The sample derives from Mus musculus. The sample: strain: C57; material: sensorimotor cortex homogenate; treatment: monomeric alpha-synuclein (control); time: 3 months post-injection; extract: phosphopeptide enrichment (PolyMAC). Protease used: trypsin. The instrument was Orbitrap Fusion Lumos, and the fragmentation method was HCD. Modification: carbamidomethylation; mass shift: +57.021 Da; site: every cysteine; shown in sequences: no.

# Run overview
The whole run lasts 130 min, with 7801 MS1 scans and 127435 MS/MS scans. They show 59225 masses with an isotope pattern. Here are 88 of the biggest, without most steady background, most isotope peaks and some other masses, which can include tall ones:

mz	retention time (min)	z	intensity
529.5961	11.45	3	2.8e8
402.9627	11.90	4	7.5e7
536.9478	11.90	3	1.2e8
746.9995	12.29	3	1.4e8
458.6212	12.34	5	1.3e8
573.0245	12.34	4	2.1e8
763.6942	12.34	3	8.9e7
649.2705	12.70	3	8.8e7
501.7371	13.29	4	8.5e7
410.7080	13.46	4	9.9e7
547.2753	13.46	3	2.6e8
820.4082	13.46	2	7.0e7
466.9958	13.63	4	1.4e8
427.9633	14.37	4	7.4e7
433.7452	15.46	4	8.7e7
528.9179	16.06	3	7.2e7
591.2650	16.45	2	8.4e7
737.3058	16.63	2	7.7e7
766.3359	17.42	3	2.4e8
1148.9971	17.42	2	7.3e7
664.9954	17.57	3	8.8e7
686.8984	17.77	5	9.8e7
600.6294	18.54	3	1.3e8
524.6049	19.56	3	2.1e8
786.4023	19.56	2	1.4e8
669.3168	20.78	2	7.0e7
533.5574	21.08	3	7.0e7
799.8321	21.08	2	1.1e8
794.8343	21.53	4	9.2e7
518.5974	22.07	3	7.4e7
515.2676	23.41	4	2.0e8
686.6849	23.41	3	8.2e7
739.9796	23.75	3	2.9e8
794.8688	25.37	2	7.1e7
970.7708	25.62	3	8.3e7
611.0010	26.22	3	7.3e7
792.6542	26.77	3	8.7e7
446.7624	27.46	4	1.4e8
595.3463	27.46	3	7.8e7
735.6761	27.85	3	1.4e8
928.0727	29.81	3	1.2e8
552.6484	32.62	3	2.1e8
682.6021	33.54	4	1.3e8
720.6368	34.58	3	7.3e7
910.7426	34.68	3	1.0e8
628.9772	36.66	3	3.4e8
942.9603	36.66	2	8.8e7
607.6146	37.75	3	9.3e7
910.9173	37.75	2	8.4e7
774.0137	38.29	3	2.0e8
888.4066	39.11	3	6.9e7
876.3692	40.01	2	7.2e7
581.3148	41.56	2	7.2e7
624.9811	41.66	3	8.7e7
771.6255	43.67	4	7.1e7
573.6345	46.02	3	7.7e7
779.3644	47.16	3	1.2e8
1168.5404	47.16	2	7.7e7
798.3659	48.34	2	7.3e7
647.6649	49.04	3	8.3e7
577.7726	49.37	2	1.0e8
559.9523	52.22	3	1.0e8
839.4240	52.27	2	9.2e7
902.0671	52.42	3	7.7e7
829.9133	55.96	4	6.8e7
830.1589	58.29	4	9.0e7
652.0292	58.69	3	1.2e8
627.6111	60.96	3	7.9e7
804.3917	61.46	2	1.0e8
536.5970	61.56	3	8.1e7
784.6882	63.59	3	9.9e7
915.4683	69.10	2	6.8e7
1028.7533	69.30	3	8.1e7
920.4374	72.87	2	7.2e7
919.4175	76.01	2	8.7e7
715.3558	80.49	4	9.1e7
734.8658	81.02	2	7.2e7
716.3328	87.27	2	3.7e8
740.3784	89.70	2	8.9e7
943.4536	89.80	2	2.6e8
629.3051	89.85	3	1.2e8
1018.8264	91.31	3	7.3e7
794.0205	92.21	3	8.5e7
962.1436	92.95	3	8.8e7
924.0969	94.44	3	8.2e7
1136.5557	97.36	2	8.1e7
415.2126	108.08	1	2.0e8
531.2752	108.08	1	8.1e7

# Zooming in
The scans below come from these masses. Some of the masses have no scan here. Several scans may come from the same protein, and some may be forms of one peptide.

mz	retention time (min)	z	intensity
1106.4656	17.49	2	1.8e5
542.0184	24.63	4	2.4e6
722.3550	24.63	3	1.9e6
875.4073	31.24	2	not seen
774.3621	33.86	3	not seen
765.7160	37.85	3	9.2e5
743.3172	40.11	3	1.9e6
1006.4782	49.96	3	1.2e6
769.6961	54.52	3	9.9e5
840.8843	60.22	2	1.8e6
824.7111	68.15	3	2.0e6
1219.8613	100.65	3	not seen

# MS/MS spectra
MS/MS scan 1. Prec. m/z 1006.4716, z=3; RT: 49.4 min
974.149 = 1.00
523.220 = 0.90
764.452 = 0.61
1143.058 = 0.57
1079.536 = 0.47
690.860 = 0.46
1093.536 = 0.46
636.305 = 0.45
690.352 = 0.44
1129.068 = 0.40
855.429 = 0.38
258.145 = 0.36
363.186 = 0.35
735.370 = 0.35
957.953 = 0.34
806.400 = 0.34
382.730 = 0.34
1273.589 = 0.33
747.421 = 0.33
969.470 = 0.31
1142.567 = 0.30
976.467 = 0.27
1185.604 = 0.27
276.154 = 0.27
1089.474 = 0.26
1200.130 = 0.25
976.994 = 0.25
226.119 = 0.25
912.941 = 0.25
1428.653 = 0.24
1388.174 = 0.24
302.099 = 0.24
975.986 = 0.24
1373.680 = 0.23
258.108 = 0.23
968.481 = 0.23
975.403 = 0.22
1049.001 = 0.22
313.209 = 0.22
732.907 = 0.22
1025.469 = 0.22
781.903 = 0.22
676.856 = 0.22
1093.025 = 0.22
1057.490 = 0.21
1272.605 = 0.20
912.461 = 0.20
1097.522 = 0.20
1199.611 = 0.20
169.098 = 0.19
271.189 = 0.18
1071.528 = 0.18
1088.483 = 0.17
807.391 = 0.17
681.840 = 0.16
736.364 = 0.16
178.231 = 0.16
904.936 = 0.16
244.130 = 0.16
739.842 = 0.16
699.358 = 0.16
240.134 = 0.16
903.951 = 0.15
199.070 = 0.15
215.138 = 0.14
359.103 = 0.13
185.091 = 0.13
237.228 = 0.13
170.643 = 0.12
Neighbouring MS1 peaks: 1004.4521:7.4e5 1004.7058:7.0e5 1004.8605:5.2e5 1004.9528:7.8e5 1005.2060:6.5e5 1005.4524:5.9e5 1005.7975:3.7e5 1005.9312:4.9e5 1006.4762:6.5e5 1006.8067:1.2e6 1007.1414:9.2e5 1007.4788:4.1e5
Proposed peptide: RRPVSVS[Phospho]PSSSQEISENQYAVICSEK (0.70) or RRPVS[Phospho]VSPSSSQEISENQYAVICSEK (0.15)
The site of the modification is ambiguous.
Protein: Syntaxin-binding protein 5 (Stxbp5, Q8K400)
What each peak is, assuming the first: 258.15 is y2-H2O, 276.15 is y2, 313.21 is b2, 363.19 is y3, 382.73 is b7-H3PO4++, 523.22 is y4, 636.31 is y5, 690.35 is b13-H3PO4++, 690.86 is b13-H3PO4++ isotope, 735.37 is y6, 764.45 is b7-H3PO4, 806.40 is y7, 969.47 is y8, 975.99 is b18-H3PO4++, 1079.54 is y9-H2O, 1093.03 is b20-H3PO4++, 1093.54 is b20-H3PO4++ isotope, 1097.52 is y9, 1142.57 is b21-H3PO4++

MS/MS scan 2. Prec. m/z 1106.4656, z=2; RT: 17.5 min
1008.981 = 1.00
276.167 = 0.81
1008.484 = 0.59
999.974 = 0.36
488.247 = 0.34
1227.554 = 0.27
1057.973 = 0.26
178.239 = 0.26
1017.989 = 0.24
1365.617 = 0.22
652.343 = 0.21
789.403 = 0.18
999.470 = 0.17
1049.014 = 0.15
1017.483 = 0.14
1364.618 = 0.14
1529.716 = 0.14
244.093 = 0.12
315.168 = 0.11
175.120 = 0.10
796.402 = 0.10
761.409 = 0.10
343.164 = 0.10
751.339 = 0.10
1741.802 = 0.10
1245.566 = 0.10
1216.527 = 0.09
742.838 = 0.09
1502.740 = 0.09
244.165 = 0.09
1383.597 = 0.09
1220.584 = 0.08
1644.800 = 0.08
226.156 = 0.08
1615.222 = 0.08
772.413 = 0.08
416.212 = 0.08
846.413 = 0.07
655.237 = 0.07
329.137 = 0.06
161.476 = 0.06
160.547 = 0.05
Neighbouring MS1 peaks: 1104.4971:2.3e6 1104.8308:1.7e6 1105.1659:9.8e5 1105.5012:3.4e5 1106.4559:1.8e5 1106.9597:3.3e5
Proposed peptide: LSQSVHHGASSEGS[Phospho]LS[Phospho]PDTR (0.45) or LSQSVHHGASS[Phospho]EGSLS[Phospho]PDTR (0.20) or LSQSVHHGAS[Phospho]SEGSLS[Phospho]PDTR (0.15)
The site of the modification is ambiguous.
Protein: Actin-binding protein WASF3 (Wasf3, Q8VHI6)
What each peak is, assuming the first: 175.12 is y1, 276.17 is y2, 315.17 is QSV internal, 416.21 is b4, 488.25 is y4, 652.34 is b6, 655.24 is y5, 761.41 is a7, 789.40 is b7, 846.41 is b8, 1220.58 is b12

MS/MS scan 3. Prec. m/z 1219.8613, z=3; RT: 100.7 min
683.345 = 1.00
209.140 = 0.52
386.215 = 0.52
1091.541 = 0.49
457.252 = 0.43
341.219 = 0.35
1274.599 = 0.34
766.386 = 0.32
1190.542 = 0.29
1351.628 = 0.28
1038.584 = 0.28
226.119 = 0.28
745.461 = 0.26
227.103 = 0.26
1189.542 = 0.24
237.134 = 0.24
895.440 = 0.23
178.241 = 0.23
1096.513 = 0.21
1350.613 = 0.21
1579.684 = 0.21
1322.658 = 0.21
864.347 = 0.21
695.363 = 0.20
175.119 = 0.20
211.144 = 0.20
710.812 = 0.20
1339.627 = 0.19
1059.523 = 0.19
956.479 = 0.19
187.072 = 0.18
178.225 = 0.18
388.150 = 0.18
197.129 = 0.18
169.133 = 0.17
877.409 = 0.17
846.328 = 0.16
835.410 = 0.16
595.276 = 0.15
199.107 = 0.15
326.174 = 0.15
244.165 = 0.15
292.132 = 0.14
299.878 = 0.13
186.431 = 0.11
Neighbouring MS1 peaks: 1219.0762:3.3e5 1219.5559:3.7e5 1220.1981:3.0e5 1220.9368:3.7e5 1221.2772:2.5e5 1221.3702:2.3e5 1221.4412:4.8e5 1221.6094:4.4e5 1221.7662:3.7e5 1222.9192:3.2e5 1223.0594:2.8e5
Proposed peptide: LTYSQETCENLQEMLGELFT[Phospho]PVET[Phospho]PEAPNR via the M+1 peak (0.25) or LT[Phospho]YSQETCENLQEMLGELFTPVET[Phospho]PEAPNR via the M+1 peak (0.15) or LTYS[Phospho]QETCENLQEMLGELFTPVET[Phospho]PEAPNR via the M+1 peak (0.10) or LTYSQET[Phospho]CENLQEMLGELFTPVET[Phospho]PEAPNR via the M+1 peak (0.05)
The site of the modification is ambiguous.
Protein: Syntaxin-binding protein 5 (Stxbp5, Q8K400), if the peptide is right
What each peak is, assuming the first: 175.12 is y1, 197.13 is b2-H2O, 326.17 is PVE internal, 386.22 is y3, 457.25 is y4, 595.28 is y10++, 683.35 is y6, 766.39 is y7-H3PO4, 864.35 is y7, 895.44 is y8-H3PO4, 1091.54 is y10-H3PO4, 1189.54 is y10, 1190.54 is y10 isotope, 1579.68 is b13-NH3

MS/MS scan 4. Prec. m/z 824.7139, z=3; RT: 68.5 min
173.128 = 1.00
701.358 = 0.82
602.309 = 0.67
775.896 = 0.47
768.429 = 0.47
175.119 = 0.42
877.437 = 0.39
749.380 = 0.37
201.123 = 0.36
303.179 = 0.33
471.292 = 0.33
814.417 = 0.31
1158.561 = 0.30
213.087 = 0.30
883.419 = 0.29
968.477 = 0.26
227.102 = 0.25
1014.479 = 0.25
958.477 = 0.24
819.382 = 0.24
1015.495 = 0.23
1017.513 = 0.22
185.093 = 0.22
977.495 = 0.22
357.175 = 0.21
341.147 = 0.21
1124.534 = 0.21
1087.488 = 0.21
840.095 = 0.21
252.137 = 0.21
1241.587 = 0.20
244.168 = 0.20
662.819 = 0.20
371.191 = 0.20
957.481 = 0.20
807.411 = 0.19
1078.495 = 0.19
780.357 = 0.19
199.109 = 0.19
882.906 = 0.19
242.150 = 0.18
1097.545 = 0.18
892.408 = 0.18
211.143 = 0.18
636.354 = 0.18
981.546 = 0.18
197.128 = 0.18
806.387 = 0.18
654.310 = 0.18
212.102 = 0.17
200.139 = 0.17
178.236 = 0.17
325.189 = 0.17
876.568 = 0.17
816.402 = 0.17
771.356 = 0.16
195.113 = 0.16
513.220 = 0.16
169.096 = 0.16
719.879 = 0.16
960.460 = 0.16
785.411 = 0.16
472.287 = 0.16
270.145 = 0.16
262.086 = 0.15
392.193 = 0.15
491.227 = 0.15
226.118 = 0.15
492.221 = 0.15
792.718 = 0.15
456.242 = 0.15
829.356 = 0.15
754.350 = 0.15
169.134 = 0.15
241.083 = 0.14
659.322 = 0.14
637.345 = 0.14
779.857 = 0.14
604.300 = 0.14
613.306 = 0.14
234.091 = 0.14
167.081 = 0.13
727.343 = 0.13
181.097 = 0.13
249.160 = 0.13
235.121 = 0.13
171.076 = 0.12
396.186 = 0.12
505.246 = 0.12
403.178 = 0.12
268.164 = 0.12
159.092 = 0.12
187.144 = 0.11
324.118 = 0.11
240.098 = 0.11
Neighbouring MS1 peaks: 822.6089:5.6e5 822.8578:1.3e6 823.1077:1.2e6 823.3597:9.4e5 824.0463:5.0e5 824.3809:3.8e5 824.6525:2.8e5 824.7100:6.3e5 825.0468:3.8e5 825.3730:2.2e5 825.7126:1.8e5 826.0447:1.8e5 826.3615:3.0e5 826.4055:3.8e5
Proposed peptide: SICTLQITDTT[Phospho]GSHQFPAMQR (0.50) or SICTLQITDTTGS[Phospho]HQFPAMQR (0.10) or SICTLQIT[Phospho]DTTGSHQFPAMQR (0.10) or SICTLQITDT[Phospho]TGSHQFPAMQR (0.10)
The site of the modification is ambiguous.
Protein: GTP-binding protein Di-Ras2 (Diras2, Q5PR73)
What each peak is, assuming the first: 173.13 is a2, 175.12 is y1, 201.12 is b2, 303.18 is y2, 505.25 is y4, 602.31 is y5, 749.38 is y6, 779.86 is y14-H3PO4++, 780.36 is y14-H3PO4++ isotope, 877.44 is y7, 1014.48 is y8, 1015.50 is b9-NH3, 1158.56 is y10, 1241.59 is y11-H3PO4

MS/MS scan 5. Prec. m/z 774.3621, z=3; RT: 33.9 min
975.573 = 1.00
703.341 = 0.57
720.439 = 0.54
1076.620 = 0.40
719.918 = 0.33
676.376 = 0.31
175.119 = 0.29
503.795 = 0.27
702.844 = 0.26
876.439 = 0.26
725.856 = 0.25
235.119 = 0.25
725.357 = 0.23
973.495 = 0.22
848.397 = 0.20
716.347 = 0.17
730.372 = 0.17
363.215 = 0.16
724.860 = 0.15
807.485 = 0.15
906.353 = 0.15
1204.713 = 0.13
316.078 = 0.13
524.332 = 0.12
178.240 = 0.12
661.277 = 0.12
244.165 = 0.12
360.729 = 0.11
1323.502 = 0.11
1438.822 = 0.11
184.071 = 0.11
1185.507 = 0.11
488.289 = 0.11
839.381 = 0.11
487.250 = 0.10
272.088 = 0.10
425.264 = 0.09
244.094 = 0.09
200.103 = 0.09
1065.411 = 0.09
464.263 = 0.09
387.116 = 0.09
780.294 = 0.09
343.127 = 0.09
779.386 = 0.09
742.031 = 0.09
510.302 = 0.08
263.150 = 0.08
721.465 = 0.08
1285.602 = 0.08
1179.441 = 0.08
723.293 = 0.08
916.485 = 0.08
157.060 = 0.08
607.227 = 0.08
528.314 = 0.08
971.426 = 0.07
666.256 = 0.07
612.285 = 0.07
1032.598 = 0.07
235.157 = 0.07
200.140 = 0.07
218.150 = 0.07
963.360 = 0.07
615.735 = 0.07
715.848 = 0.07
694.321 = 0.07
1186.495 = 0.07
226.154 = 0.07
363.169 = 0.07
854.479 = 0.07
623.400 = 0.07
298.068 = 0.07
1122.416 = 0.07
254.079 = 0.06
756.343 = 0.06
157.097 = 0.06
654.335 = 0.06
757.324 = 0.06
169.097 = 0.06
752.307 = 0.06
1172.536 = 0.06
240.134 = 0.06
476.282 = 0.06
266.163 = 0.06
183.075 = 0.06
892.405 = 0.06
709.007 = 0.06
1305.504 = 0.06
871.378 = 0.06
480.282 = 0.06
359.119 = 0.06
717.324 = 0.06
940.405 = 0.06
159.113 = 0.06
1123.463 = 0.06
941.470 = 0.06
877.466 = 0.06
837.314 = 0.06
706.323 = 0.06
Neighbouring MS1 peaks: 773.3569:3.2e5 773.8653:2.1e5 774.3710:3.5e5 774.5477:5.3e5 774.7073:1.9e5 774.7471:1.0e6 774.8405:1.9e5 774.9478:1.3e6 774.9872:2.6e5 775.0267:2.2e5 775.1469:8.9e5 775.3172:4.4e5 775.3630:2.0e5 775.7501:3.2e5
Proposed peptide: KAQLSPPSDQES[Phospho]PPSSETSIR (0.75) or KAQLSPPS[Phospho]DQESPPSSETSIR (0.15)
The site of the modification is ambiguous.
Protein: Chloride channel protein 2 (Clcn2, Q9R0A1)
What each peak is, assuming the first: 175.12 is y1, 200.14 is b2, 476.28 is y4, 487.25 is y9++, 510.30 is b5-H2O, 528.31 is b5, 779.39 is y7, 848.40 is y16-H3PO4++, 876.44 is y8, 973.50 is y9, 1123.46 is y10-NH3

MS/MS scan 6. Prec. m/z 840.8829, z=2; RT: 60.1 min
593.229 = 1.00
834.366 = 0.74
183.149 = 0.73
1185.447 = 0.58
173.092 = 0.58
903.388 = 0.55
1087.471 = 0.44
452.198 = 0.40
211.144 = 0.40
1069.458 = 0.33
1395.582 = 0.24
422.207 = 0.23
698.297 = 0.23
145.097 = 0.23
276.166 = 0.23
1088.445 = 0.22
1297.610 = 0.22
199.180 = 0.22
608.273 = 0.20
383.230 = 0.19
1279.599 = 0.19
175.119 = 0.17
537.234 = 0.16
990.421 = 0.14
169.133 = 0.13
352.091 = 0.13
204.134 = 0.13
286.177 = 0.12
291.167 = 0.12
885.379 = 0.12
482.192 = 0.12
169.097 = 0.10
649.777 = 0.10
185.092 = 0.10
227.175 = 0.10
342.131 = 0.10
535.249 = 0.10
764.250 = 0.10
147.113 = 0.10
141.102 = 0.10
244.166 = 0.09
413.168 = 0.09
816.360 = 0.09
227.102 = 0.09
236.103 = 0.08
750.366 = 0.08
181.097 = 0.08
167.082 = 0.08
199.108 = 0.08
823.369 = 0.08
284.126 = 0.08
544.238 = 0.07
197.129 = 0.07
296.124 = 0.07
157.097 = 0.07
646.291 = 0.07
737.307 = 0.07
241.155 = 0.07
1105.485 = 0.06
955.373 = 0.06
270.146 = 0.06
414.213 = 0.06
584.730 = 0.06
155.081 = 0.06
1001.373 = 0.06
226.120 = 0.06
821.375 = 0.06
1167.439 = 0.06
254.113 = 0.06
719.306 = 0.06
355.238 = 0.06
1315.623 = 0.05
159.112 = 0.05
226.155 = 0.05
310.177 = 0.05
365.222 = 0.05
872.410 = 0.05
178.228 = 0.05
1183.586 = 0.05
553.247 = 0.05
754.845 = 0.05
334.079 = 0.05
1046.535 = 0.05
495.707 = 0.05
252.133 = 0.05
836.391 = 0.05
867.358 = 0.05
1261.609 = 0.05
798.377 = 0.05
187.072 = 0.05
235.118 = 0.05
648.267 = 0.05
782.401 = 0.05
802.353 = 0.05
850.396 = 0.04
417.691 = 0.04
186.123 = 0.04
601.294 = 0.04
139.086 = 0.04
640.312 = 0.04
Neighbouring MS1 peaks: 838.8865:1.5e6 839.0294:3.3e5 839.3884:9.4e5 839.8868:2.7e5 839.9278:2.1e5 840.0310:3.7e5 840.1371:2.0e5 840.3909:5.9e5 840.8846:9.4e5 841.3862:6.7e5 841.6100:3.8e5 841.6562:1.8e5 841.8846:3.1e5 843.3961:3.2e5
Proposed peptide: TAIPLPSS[Phospho]PEADMSGK (0.99)
Protein: NUAK family SNF1-like kinase 1 (Nuak1, Q641K5)
What each peak is: 145.10 is a2, 147.11 is y1, 155.08 is b2-H2O, 157.10 is PS-CO internal, 167.08 is PS-H2O internal, 173.09 is b2, 183.15 is IP-CO internal, 185.09 is PS internal, 186.12 is y2-H2O, 187.07 is AD internal, 199.11 is PE-CO internal, 204.13 is y2, 211.14 is IP internal, 227.10 is PE internal, 286.18 is b3, 291.17 is y3, 334.08 is PSS[Phospho]-H2O internal, 352.09 is PSS[Phospho] internal, 365.22 is b4-H2O, 383.23 is b4, 413.17 is PEAD internal, 417.69 is y8++, 422.21 is y4, 452.20 is y9-H3PO4++, 495.71 is y10-H3PO4++, 537.23 is y5, 544.24 is y11-H3PO4++, 593.23 is y11++, 608.27 is y6, 649.78 is y12++, 698.30 is y13++, 719.31 is y7-H2O, 737.31 is y7, 754.85 is y14++, 816.36 is y8-H2O, 834.37 is y8, 903.39 is y9-H3PO4, 990.42 is y10-H3PO4, 1001.37 is y9, 1087.47 is y11-H3PO4, 1167.44 is y11-H2O, 1185.45 is y11, 1297.61 is y13-H3PO4, 1395.58 is y13

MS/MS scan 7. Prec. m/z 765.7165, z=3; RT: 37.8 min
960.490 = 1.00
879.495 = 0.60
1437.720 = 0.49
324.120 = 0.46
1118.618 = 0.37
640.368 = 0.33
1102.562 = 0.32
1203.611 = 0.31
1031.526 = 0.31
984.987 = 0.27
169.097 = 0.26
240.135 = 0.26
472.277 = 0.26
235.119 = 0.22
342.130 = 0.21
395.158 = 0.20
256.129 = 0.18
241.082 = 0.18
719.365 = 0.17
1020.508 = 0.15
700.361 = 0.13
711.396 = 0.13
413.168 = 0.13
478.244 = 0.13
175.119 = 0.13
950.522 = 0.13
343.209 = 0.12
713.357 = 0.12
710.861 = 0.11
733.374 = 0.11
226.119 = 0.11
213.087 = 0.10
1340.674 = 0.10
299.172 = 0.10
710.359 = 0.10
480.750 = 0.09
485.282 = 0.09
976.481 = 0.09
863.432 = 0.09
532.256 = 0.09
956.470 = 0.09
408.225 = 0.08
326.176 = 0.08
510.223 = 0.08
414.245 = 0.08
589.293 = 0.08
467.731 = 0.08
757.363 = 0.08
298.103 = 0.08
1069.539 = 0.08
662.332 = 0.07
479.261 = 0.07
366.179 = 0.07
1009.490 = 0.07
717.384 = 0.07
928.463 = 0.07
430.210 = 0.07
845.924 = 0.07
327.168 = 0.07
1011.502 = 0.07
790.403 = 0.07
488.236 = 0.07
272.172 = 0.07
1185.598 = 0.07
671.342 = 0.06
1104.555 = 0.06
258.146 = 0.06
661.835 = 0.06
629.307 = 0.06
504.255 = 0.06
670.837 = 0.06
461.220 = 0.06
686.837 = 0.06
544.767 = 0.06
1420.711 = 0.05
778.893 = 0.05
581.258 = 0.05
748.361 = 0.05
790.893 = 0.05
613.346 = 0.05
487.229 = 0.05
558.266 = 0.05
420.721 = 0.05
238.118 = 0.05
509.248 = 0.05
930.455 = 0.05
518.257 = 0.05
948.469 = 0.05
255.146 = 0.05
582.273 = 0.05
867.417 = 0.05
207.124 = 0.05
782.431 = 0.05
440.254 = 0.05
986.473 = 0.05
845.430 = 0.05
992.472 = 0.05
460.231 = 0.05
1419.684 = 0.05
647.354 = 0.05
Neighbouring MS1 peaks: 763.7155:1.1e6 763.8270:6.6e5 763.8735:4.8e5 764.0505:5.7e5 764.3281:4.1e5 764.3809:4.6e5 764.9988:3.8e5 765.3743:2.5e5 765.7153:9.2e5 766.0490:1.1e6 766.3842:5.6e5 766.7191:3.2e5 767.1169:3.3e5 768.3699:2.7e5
Proposed peptide: TGPAGGFQAAPHTAAPYSQAAPAR (0.99)
Protein: Rabphilin-3A (Rph3a, P47708)
What each peak is: 169.10 is PA internal, 175.12 is y1, 207.12 is PH-CO internal, 226.12 is GPA internal, 235.12 is PH internal, 238.12 is b3-H2O, 240.14 is AAP internal, 256.13 is b3, 299.17 is a4, 327.17 is b4, 343.21 is y3, 366.18 is b5-H2O, 414.25 is y4, 430.21 is PAGGF internal, 478.24 is PHTAA internal, 480.75 is y9++, 485.28 is y5, 558.27 is PAGGFQ internal, 613.35 is y6, 661.84 is y13-H2O++, 662.33 is y13-NH3++, 670.84 is y13++, 671.34 is y13++ isotope, 710.36 is y14-H2O++, 710.86 is y14-NH3++, 719.37 is y14++, 790.40 is y16++, 845.43 is y8-H2O, 845.92 is y17-NH3++, 863.43 is y8, 956.47 is y19++, 960.49 is y9, 976.48 is y20-NH3++, 984.99 is y20++, 1011.50 is y21-H2O++, 1020.51 is y21++, 1031.53 is y10, 1102.56 is y11, 1185.60 is y12-H2O, 1203.61 is y12, 1340.67 is y13, 1420.71 is y14-NH3, 1437.72 is y14

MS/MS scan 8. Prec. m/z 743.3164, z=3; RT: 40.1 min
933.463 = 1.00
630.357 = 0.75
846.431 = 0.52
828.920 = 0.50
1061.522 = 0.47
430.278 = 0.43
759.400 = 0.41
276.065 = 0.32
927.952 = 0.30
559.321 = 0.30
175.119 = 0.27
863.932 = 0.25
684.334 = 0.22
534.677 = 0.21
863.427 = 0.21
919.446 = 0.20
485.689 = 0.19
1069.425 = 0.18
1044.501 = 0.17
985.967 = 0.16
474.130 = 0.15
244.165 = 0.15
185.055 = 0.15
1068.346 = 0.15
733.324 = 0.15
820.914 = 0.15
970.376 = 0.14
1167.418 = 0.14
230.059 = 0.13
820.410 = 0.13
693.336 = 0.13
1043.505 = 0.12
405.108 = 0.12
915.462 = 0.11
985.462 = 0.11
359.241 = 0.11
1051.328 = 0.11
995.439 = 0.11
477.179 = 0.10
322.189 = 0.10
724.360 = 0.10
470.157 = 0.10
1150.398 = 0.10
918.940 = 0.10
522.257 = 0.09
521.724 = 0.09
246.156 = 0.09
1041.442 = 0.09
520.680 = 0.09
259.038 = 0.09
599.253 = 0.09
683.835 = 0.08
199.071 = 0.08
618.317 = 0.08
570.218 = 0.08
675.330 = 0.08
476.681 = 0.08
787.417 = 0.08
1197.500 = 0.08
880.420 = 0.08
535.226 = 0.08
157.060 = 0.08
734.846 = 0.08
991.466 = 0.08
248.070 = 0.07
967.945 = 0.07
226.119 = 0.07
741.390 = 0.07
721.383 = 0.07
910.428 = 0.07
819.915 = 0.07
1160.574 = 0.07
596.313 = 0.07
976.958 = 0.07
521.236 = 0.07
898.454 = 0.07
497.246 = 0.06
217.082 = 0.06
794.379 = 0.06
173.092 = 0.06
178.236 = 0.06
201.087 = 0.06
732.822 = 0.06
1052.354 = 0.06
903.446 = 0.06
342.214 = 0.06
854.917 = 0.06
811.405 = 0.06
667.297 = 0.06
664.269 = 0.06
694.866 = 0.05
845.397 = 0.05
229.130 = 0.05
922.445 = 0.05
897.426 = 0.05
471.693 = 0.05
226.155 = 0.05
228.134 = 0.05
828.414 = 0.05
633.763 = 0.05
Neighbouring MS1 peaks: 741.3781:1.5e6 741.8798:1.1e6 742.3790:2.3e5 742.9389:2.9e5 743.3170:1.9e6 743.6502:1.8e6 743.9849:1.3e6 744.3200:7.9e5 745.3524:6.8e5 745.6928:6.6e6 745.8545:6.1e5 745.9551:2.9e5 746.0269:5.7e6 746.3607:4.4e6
Proposed peptide: CDES[Phospho]PNREVQSSEAEALAR (0.99)
Protein: GTP-binding protein Di-Ras2 (Diras2, Q5PR73)
What each peak is: 173.09 is EA-CO internal, 175.12 is y1, 199.07 is SE-H2O internal, 201.09 is EA internal, 217.08 is SE internal, 228.13 is VQ internal, 229.13 is y2-NH3, 246.16 is y2, 248.07 is a2, 276.07 is b2, 342.21 is y3-NH3, 359.24 is y3, 405.11 is b3, 430.28 is y4, 470.16 is b7++, 474.13 is b4-H3PO4, 485.69 is b8-H3PO4++, 497.25 is PNRE internal, 522.26 is y10-H2O++, 534.68 is b8++, 535.23 is b9-H3PO4++, 559.32 is y5, 596.31 is PNREV internal, 599.25 is b10-H3PO4++, 630.36 is y6, 741.39 is y7-H2O, 759.40 is y7, 819.92 is y15-H2O++, 820.41 is y15-NH3++, 820.91 is y15-NH3++ isotope, 828.41 is y8-H2O, 828.92 is y15++, 846.43 is y8, 863.43 is y16-H3PO4++, 863.93 is y16-H3PO4++ isotope, 915.46 is y9-H2O, 927.95 is y17-H3PO4++, 933.46 is y9, 970.38 is b8-H3PO4, 985.46 is y18-H3PO4++, 985.97 is y18-H3PO4++ isotope, 1043.51 is y10-H2O, 1044.50 is y10-NH3, 1051.33 is b8-NH3, 1061.52 is y10, 1068.35 is b8, 1150.40 is b9-NH3, 1167.42 is b9, 1197.50 is b10-H3PO4

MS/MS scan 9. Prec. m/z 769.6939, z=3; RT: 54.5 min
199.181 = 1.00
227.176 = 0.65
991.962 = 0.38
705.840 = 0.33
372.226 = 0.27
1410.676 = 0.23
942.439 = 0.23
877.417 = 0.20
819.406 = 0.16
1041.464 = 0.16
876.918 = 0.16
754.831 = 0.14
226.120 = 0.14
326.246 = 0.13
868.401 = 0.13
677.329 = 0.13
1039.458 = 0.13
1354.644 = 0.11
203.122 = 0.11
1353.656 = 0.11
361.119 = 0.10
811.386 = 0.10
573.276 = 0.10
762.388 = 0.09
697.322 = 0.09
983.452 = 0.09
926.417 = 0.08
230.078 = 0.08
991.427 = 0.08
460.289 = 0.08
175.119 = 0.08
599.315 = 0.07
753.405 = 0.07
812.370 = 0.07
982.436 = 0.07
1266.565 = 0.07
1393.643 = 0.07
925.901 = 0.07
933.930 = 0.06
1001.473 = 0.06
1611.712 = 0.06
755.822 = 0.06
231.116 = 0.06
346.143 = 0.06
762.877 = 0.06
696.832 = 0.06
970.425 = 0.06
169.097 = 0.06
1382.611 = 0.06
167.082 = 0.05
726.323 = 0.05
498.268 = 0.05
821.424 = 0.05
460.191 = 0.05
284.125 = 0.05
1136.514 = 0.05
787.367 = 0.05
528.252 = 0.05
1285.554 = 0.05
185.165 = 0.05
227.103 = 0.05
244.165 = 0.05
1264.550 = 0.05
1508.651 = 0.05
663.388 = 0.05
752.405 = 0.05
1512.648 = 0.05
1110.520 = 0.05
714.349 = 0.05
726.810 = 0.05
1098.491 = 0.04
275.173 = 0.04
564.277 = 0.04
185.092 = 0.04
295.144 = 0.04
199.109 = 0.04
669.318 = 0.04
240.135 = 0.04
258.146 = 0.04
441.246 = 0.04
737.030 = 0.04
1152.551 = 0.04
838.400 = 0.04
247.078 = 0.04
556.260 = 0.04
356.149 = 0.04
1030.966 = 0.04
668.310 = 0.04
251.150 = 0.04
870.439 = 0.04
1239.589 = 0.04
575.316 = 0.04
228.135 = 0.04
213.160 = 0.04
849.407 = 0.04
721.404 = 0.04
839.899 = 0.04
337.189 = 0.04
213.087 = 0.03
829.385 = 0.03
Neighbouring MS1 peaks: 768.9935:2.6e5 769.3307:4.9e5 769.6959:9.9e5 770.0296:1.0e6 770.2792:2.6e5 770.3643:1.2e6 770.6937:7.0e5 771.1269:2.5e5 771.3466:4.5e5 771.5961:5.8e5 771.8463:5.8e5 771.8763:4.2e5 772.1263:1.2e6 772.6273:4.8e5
Proposed peptide: LIVMDNLGPEQERDTGS[Phospho]PQK (0.98)
Protein: Sipa1l3 protein (Sipa1l3, Q4VBF3)
What each peak is: 185.17 is IV-CO internal, 199.11 is PE-CO internal, 199.18 is a2, 203.12 is VM-CO internal, 213.16 is IV internal, 226.12 is PQ internal, 227.10 is PE internal, 227.18 is b2, 228.14 is NL internal, 230.08 is DN internal, 231.12 is VM internal, 247.08 is MD internal, 258.15 is y2-NH3, 275.17 is y2, 284.13 is GPE internal, 326.25 is b3, 346.14 is VMD internal, 361.12 is MDN internal, 372.23 is y3, 441.25 is y4-H3PO4, 460.19 is VMDN internal, 498.27 is y5-H3PO4, 564.28 is y10-H3PO4++, 599.32 is y6-H3PO4, 677.33 is y12-H3PO4++, 705.84 is y13-H3PO4++, 714.35 is y7-H3PO4, 726.32 is y12++, 737.03 is p-H3PO4+++, 754.83 is y13++, 762.39 is y14-H3PO4++, 819.41 is y15-H3PO4++, 868.40 is y15++, 870.44 is y8-H3PO4, 876.92 is y16-H3PO4++, 877.42 is y16-H3PO4++ isotope, 925.90 is y16++, 942.44 is y17-H3PO4++, 982.44 is y17-H2O++, 991.43 is y17++, 991.96 is y18-H3PO4++, 1353.66 is y12-H3PO4, 1410.68 is y13-H3PO4, 1508.65 is y13

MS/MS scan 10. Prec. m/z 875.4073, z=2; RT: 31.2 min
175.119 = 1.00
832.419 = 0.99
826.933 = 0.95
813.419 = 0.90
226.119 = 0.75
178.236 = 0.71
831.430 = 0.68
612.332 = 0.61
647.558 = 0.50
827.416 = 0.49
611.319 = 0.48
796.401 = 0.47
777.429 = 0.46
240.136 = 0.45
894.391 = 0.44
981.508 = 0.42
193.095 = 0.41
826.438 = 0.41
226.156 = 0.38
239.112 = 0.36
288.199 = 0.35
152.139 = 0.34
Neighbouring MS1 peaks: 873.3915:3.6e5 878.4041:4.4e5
Proposed peptide: no peptide assigned

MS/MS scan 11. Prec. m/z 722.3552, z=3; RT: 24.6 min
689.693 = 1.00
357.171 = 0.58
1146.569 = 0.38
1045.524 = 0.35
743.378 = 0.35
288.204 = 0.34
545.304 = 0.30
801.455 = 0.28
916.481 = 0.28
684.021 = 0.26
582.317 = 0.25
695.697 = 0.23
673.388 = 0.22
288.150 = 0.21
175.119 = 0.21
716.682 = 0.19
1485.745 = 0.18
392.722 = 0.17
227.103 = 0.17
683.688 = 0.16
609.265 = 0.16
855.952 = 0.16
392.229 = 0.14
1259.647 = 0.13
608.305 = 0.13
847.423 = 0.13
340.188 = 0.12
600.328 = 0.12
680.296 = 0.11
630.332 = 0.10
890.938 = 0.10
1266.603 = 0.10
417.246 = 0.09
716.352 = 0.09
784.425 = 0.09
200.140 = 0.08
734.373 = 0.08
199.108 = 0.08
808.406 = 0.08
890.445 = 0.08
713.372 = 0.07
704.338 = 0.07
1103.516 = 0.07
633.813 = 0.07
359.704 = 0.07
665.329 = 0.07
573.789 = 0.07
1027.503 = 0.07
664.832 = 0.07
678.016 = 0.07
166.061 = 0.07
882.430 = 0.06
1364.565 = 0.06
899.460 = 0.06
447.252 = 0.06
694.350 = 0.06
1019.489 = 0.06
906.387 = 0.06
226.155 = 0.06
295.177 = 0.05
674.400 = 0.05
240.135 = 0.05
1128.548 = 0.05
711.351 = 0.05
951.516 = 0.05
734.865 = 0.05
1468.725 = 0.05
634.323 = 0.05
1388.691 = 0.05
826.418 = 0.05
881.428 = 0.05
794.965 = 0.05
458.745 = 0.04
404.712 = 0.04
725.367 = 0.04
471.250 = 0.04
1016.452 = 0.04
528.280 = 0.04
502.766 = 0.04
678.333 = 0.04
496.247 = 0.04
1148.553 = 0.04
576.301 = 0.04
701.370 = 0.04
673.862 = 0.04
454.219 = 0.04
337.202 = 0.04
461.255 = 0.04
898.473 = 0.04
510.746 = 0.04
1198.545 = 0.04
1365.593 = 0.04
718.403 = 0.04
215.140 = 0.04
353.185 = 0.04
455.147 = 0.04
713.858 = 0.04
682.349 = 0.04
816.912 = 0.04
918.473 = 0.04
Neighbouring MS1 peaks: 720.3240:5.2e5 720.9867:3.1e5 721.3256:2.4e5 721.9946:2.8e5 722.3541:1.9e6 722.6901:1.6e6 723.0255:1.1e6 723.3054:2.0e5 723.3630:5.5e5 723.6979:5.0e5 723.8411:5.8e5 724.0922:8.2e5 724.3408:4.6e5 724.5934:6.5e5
Proposed peptide: RMS[Phospho]PKPELTEDQKQEIR (0.99)
Protein: Centrin-2 (Cetn2, Q9R1K9)
What each peak is: 175.12 is y1, 199.11 is PE-CO internal, 215.14 is LT internal, 226.16 is PK internal, 227.10 is PE internal, 288.15 is b2, 288.20 is y2, 337.20 is y5++, 340.19 is b6-H3PO4++, 357.17 is b3-H3PO4, 392.23 is y6-H2O++, 392.72 is y6-NH3++, 404.71 is b7-H3PO4++, 417.25 is y3, 454.22 is b4-H3PO4, 455.15 is b3, 458.75 is y7++, 461.26 is b8-H3PO4++, 528.28 is y4-NH3, 545.30 is y4, 573.79 is y9++, 576.30 is b10-H3PO4++, 582.32 is b5-H3PO4, 630.33 is y10++, 633.81 is b11-H3PO4++, 673.39 is y5, 680.30 is b5, 689.69 is p-H3PO4+++, 716.35 is p-H2O+++, 716.68 is p-NH3+++, 734.37 is y12-H2O++, 734.87 is y12-NH3++, 743.38 is y12++, 784.43 is y6-NH3, 801.46 is y6, 808.41 is b7-H3PO4, 855.95 is y14++, 890.45 is b15-H3PO4++, 898.47 is y7-H2O, 899.46 is y7-NH3, 906.39 is b7, 916.48 is y7, 1019.49 is b8, 1027.50 is y8-H2O, 1045.52 is y8, 1128.55 is y9-H2O, 1146.57 is y9, 1259.65 is y10, 1266.60 is b11-H3PO4, 1364.57 is b11, 1388.69 is y11, 1468.73 is y12-NH3, 1485.75 is y12

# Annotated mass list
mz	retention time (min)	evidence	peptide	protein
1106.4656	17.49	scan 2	LSQSVHHGASSEGS[Phospho]LS[Phospho]PDTR (site uncertain)	Wasf3
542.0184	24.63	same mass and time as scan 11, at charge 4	RMS[Phospho]PKPELTEDQKQEIR	Cetn2
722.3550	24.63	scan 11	RMS[Phospho]PKPELTEDQKQEIR	Cetn2
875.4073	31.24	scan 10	unassigned	-
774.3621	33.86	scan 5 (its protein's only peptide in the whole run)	KAQLSPPSDQES[Phospho]PPSSETSIR (site uncertain)	Clcn2 (rests on one peptide)
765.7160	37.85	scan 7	TGPAGGFQAAPHTAAPYSQAAPAR	Rph3a
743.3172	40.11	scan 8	CDES[Phospho]PNREVQSSEAEALAR	Diras2
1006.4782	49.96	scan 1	RRPVSVS[Phospho]PSSSQEISENQYAVICSEK (site uncertain)	Stxbp5
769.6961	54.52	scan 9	LIVMDNLGPEQERDTGS[Phospho]PQK	Sipa1l3
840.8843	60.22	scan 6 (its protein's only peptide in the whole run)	TAIPLPSS[Phospho]PEADMSGK	Nuak1 (rests on one peptide)
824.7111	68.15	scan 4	SICTLQITDTT[Phospho]GSHQFPAMQR (site uncertain)	Diras2
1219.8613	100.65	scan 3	LTYSQETCENLQEMLGELFT[Phospho]PVET[Phospho]PEAPNR via the M+1 peak (only a guess)	Stxbp5, if the peptide is right

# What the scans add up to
- Scans 4 and 8: 2 peptides of GTP-binding protein Di-Ras2 (Diras2, Q5PR73). These scans cover residues 53-73 and 123-141 of its 199 residues.